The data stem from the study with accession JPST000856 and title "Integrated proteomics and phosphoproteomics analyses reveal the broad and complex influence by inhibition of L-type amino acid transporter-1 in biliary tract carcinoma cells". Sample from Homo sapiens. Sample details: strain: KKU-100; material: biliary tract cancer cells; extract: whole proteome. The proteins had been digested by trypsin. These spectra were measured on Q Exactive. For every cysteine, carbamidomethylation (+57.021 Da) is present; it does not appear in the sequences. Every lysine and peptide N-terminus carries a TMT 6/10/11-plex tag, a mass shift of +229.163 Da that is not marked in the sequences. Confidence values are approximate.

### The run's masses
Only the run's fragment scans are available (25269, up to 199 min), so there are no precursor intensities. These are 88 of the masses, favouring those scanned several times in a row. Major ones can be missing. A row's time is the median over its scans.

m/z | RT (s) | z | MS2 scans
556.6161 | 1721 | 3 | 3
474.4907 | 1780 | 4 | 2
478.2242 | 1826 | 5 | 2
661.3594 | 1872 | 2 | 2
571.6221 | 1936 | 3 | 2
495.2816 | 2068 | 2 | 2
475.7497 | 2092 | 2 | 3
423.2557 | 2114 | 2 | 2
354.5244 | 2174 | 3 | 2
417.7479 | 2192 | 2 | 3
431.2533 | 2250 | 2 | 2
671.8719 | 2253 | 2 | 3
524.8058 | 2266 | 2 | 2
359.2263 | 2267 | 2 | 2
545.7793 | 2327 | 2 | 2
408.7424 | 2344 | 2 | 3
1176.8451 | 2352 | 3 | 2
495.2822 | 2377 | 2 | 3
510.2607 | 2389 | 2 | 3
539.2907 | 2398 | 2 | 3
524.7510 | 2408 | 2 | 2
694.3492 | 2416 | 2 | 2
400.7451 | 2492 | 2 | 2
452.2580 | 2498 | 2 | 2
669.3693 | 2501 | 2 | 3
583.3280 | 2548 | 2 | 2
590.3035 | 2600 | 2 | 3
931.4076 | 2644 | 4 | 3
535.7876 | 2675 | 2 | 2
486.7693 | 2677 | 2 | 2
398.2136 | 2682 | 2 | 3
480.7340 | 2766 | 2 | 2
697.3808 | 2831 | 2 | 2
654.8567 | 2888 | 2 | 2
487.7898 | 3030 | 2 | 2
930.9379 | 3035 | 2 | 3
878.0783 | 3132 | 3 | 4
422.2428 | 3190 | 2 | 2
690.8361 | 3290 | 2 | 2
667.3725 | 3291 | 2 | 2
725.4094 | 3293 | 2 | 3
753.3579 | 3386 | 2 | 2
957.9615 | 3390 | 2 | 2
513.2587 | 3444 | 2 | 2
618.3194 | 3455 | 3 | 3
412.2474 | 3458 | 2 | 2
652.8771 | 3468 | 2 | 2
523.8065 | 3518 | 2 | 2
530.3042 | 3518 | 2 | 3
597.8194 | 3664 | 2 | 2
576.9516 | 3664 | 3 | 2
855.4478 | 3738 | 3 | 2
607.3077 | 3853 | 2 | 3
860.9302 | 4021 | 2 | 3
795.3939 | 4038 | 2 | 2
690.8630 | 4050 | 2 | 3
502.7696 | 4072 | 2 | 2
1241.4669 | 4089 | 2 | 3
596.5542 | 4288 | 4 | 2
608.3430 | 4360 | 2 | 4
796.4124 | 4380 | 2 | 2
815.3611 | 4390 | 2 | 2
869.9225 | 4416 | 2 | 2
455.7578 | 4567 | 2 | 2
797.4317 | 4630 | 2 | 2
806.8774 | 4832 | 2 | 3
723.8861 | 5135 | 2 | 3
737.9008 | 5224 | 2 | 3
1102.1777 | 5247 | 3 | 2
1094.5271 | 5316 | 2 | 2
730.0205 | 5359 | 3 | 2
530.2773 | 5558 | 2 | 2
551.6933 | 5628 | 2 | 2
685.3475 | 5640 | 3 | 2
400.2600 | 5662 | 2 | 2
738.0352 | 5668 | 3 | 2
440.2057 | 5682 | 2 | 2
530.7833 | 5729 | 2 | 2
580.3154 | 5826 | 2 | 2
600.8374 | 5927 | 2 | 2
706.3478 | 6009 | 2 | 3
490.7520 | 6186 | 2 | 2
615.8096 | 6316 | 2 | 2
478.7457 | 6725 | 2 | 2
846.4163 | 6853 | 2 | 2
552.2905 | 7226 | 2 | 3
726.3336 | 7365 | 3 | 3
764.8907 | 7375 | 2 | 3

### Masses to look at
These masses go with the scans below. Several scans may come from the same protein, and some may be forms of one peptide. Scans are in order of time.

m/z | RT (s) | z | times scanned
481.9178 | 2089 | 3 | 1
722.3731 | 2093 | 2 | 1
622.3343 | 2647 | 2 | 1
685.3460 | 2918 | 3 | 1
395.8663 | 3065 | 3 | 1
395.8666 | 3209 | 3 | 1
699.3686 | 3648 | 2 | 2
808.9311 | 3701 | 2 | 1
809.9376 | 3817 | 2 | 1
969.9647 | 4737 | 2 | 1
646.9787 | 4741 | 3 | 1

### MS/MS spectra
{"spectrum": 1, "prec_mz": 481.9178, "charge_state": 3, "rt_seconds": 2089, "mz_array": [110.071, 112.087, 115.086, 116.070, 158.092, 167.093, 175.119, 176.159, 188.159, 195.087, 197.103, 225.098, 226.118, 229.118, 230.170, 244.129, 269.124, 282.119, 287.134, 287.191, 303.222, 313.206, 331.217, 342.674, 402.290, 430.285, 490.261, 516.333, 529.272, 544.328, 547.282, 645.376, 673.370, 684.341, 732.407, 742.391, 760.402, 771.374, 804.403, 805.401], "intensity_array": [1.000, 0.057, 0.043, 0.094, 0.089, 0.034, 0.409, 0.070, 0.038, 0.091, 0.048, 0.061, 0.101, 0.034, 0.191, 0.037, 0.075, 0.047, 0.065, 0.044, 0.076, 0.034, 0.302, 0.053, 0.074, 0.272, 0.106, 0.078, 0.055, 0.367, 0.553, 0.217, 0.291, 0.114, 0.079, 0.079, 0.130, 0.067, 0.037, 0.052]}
Top candidate: TVNESHGSVER (very high)
From: E3 ubiquitin-protein ligase RNF213 (RNF213, Q63HN8)
Assigned peaks:
y1+	175.119
y4+	490.261
y5+	547.282
y6+	684.341
y6++	342.674
y7+	771.374
b1+	331.217
b2+	430.285
b3+	544.328
b4+	673.370
b5+	760.402
y1-NH3+	158.092
y2-NH3+	287.134
y5-H2O+	529.272
b5-H2O+	742.391
a1+	303.222
a2+	402.290
a3+	516.333
a4+	645.376
a5+	732.407
internal HG-CO	167.093
internal HG	195.087
internal SH-CO	197.103
internal SH	225.098
internal GSV-H2O	226.118
internal VE	229.118
internal GSV	244.129
internal SHG	282.119
imm(H)	110.071
imm(R-NH3)	112.087
whole tag	230.170

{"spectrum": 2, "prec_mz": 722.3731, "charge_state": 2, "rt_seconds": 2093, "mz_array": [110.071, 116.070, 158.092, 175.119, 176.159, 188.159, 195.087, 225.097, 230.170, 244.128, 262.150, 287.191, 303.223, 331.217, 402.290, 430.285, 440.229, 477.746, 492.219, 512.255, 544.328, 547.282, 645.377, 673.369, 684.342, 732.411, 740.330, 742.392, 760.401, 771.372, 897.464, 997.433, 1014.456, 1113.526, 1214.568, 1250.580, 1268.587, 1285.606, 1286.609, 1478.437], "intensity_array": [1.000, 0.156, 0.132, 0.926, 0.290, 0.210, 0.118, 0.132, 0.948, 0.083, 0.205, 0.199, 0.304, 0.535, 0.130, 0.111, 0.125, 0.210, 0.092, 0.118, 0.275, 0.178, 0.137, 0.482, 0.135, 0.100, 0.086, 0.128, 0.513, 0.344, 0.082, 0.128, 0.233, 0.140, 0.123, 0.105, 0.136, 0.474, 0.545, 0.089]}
The same neutral mass as scan 1, at another charge and at about the same time. Shared peaks include scan 1's b2+, b3+, b4+, b5+, y1+, y5+, y6+ and y7+.
Top candidate: TVNESHGSVER (very high)
From: E3 ubiquitin-protein ligase RNF213 (RNF213, Q63HN8)
Assigned peaks:
y1+	175.119
y5+	547.282
y6+	684.342
y7+	771.372
y9+	1014.456
y10+	1113.526
b1+	331.217
b2+	430.285
b3+	544.328
b4+	673.369
b5+	760.401
b6+	897.464
b7++	477.746
y1-NH3+	158.092
y9-NH3+	997.433
b5-H2O+	742.392
b6-H2O++	440.229
b8-H2O++	512.255
a1+	303.223
a2+	402.290
a4+	645.377
a5+	732.411
internal HG	195.087
internal SH	225.097
internal GSV	244.128
imm(H)	110.071
whole tag	230.170

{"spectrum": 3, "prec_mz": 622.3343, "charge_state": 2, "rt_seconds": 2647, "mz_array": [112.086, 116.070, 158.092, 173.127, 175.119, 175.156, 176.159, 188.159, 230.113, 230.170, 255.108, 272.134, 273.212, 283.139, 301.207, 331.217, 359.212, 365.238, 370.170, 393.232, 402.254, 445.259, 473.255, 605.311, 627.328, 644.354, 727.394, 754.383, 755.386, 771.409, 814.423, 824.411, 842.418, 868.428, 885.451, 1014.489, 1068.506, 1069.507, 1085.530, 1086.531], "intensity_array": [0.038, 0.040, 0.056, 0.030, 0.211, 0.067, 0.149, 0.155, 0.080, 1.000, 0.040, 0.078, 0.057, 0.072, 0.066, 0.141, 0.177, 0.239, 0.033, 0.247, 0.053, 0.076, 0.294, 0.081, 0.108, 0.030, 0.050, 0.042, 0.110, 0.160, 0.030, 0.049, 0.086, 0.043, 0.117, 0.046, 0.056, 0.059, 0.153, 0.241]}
Top candidate: ENPGQSLNR (very high)
From: Homeobox protein cut-like 1 (CUX1, P39880)
Assigned peaks:
y1+	175.119
y7+	771.409
y8+	885.451
b1+	359.212
b2+	473.255
b4+	627.328
b5+	755.386
b6+	842.418
y1-NH3+	158.092
y2-NH3+	272.134
y7-NH3+	754.383
y8-NH3+	868.428
b6-H2O+	824.411
a1+	331.217
a2+	445.259
a5+	727.394
a6+	814.423
internal PGQ	283.139
internal PGQS	370.170
imm(R-NH3)	112.086
whole tag	230.170

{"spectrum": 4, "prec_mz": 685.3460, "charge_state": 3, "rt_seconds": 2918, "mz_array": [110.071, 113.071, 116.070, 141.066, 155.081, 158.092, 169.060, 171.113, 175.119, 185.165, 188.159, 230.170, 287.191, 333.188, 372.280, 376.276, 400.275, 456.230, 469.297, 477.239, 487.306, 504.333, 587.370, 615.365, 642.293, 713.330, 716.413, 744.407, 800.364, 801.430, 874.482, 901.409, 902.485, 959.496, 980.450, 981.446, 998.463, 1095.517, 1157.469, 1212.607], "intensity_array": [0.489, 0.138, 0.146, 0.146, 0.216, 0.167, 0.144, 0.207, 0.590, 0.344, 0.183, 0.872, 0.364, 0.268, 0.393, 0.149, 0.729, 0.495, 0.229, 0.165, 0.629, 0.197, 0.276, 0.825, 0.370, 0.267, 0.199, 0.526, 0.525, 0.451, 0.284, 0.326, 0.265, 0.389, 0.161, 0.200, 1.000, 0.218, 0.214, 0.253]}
Top candidate: GLSQEGTGPPTSAGEGHSR (high)
From: E3 ubiquitin-protein ligase RNF213 (RNF213, Q63HN8)
Assigned peaks:
y1+	175.119
y4+	456.230
y6+	642.293
y7+	713.330
y8+	800.364
y9+	901.409
y10+	998.463
y11+	1095.517
b1+	287.191
b2+	400.275
b3+	487.306
b4+	615.365
b5+	744.407
b6+	801.430
b7+	902.485
b8+	959.496
y1-NH3+	158.092
y10-H2O+	980.450
y10-NH3+	981.446
b3-H2O+	469.297
a2+	372.280
a4+	587.370
a5+	716.413
a7+	874.482
internal GP	155.081
imm(H)	110.071
whole tag	230.170

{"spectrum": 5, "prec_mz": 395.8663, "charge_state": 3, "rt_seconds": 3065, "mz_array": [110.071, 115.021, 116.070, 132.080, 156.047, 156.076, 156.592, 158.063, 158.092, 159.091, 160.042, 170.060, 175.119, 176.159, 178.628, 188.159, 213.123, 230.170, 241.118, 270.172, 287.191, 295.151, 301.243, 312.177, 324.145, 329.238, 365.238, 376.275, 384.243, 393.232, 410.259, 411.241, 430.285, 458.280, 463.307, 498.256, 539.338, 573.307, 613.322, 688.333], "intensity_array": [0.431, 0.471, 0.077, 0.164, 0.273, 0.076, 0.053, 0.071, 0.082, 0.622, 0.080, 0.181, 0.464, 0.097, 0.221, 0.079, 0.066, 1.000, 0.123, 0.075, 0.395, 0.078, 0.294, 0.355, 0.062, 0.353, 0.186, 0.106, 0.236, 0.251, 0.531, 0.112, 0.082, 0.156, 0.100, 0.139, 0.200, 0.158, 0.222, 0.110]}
Top candidate: VEN(deam)DWHR (very high)
From: E3 ubiquitin-protein ligase RNF213 (RNF213, Q63HN8)
Assigned peaks:
y1+	175.119
y2+	312.177
y2++	156.592
y3+	498.256
b1+	329.238
b2+	458.280
b3+	573.307
b4+	688.333
y1-NH3+	158.092
y2-NH3+	295.151
y3-NH3++	241.118
a1+	301.243
a2+	430.285
imm(H)	110.071
imm(W)	159.091
whole tag	230.170

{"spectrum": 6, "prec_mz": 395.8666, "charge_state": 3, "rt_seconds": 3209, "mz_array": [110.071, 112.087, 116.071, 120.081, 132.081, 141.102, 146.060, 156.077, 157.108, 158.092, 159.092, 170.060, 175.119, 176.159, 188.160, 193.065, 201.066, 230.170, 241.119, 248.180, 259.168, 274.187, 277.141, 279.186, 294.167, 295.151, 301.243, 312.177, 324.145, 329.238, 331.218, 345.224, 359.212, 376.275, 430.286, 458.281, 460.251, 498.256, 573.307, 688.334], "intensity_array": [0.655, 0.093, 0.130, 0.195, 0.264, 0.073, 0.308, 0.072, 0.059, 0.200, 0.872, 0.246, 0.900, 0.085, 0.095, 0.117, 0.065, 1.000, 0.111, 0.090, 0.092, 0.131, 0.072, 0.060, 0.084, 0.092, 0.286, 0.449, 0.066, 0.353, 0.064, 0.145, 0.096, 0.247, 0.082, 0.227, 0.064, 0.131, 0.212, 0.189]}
Same precursor as scan 5, but 2 min later. Shared peaks include scan 5's b1+, b2+, b3+, b4+, y1+, y2+ and y3+.
Top candidate: VEN(deam)DWHR (very high)
From: E3 ubiquitin-protein ligase RNF213 (RNF213, Q63HN8)
Assigned peaks:
y1+	175.119
y2+	312.177
y3+	498.256
b1+	329.238
b2+	458.281
b3+	573.307
b4+	688.334
y1-H2O+	157.108
y1-NH3+	158.092
y2-H2O+	294.167
y2-NH3+	295.151
y3-NH3++	241.119
a1+	301.243
a2+	430.286
internal WH	324.145
imm(H)	110.071
imm(R-NH3)	112.087
imm(W)	159.092
whole tag	230.170

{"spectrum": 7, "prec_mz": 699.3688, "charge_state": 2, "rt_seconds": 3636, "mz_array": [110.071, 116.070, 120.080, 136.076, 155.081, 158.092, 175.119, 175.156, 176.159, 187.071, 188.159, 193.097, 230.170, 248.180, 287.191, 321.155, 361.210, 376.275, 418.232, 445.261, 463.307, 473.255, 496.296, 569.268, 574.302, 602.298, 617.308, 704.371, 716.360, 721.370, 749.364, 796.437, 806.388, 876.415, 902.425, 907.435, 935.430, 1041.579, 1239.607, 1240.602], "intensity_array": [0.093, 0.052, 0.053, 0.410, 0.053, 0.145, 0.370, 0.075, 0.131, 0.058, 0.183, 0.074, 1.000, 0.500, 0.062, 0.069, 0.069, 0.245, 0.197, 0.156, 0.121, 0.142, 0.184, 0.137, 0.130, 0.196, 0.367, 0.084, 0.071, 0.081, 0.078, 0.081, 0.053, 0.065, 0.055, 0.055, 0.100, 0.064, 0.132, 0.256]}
Top candidate: GGEEFGESK (very high)
From: E3 ubiquitin-protein ligase RNF213 (RNF213, Q63HN8)
Assigned peaks:
y1+	376.275
y2+	463.307
y5+	796.437
b1+	287.191
b3+	473.255
b4+	602.298
b5+	749.364
b6+	806.388
b7+	935.430
a3+	445.261
a4+	574.302
a5+	721.370
a7+	907.435
imm(F)	120.080
whole tag	230.170

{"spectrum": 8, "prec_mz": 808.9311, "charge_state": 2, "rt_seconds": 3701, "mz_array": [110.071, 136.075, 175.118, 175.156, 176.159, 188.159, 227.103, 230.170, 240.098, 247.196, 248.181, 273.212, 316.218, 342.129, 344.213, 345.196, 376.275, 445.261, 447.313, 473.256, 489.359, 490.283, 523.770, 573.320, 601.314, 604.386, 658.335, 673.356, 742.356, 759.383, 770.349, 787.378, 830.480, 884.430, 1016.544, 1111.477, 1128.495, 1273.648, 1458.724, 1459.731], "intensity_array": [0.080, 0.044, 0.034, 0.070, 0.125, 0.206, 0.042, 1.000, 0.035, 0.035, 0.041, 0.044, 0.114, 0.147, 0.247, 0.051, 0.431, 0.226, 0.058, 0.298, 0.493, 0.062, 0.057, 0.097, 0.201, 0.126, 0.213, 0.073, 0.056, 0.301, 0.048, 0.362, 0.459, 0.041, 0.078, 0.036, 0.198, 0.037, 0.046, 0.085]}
Top candidate: NEQGEPEDLK (very high)
From: E3 ubiquitin-protein ligase RNF213 (RNF213, Q63HN8)
Assigned peaks:
y1+	376.275
y2+	489.359
y3+	604.386
y5+	830.480
y7+	1016.544
y9+	1273.648
b1+	344.213
b2+	473.256
b3+	601.314
b4+	658.335
b5+	787.378
b6+	884.430
b8+	1128.495
b5-NH3+	770.349
b8-NH3+	1111.477
a1+	316.218
a2+	445.261
a3+	573.320
a5+	759.383
internal EP	227.103
internal PED	342.129
whole tag	230.170

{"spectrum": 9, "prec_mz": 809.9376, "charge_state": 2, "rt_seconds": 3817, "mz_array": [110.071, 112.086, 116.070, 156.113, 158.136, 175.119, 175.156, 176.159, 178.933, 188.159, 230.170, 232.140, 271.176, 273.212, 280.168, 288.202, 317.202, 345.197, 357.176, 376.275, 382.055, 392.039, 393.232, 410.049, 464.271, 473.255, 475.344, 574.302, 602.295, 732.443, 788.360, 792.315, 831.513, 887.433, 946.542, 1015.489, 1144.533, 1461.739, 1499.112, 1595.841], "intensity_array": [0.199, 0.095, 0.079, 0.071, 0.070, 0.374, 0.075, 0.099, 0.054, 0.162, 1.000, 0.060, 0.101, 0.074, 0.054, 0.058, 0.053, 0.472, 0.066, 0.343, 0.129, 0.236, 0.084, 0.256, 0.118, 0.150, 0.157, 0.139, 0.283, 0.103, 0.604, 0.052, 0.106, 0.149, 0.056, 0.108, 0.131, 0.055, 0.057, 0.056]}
Top candidate: N(deam)QEADVQEVK (very high)
From: E3 ubiquitin-protein ligase RNF213 (RNF213, Q63HN8)
Assigned peaks:
y1+	376.275
y2+	475.344
y4+	732.443
y5+	831.513
y6+	946.542
b1+	345.197
b2+	473.255
b3+	602.295
b5+	788.360
b6+	887.433
b7+	1015.489
b8+	1144.533
a1+	317.202
a3+	574.302
internal VQE	357.176
whole tag	230.170

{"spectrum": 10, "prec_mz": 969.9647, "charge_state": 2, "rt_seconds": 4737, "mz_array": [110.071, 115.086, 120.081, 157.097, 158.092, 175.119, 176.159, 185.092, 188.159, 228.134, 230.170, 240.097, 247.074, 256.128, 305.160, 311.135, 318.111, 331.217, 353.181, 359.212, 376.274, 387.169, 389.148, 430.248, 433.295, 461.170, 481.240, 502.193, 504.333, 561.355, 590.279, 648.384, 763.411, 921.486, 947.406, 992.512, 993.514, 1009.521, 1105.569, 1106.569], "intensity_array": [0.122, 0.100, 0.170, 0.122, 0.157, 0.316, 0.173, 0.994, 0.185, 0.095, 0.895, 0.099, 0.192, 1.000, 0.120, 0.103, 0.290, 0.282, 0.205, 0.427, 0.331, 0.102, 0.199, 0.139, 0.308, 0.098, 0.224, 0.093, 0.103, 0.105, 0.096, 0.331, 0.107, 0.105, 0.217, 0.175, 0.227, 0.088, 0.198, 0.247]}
Top candidate: EACNQDALQEAGTFR (high)
From: E3 ubiquitin-protein ligase RNF213 (RNF213, Q63HN8)
Assigned peaks:
y1+	175.119
y9+	992.512
b1+	359.212
b2+	430.248
b3+	590.279
b6+	947.406
y1-NH3+	158.092
y2-NH3+	305.160
a1+	331.217
imm(F)	120.081
whole tag	230.170

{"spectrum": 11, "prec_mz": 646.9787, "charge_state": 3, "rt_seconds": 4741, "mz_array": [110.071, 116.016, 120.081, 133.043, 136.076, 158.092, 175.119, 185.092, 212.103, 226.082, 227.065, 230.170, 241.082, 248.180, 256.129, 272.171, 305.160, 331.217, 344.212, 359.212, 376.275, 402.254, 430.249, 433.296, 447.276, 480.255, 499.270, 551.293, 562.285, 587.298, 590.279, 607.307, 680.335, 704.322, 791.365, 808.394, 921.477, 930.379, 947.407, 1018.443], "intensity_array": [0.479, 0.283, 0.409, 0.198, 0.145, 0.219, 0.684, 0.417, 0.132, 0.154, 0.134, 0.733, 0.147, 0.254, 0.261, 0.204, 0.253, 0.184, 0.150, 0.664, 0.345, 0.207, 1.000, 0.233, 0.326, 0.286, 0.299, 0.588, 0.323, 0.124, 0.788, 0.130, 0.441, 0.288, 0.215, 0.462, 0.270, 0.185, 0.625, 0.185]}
Same neutral mass as scan 10, in a different charge state and at about the same time. Recurring here: scan 10's b1+, b2+, b3+, b6+ and y1+.
Top candidate: EACNQDALQEAGTFR (very high)
From: E3 ubiquitin-protein ligase RNF213 (RNF213, Q63HN8)
Assigned peaks:
y1+	175.119
y4+	480.255
y5+	551.293
y6+	680.335
y7+	808.394
y8+	921.477
b1+	359.212
b2+	430.249
b3+	590.279
b4+	704.322
b6+	947.407
b7+	1018.443
y1-NH3+	158.092
y2-NH3+	305.160
y7-NH3+	791.365
b6-NH3+	930.379
a1+	331.217
a2+	402.254
a3+	562.285
imm(F)	120.081
imm(C(cam))	133.043
whole tag	230.170

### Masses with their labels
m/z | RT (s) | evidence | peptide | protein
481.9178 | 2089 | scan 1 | TVNESHGSVER | RNF213
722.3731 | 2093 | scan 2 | TVNESHGSVER | RNF213
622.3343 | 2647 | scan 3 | ENPGQSLNR | CUX1
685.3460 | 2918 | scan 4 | GLSQEGTGPPTSAGEGHSR | RNF213
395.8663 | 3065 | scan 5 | VEN(deam)DWHR | RNF213
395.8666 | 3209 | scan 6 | VEN(deam)DWHR | RNF213
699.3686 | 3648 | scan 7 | GGEEFGESK | RNF213
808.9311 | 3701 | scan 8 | NEQGEPEDLK | RNF213
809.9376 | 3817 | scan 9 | N(deam)QEADVQEVK | RNF213
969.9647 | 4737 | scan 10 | EACNQDALQEAGTFR | RNF213
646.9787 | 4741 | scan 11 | EACNQDALQEAGTFR | RNF213

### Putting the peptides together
- Scans 1, 2, 4, 5, 6, 7, 8, 9, 10 and 11: 7 peptides of E3 ubiquitin-protein ligase RNF213 (RNF213, Q63HN8). These scans cover residues 215-233, 331-340, 360-369, 404-412, 1521-1531, 3607-3621 and 4270-4276 of its 5207 residues.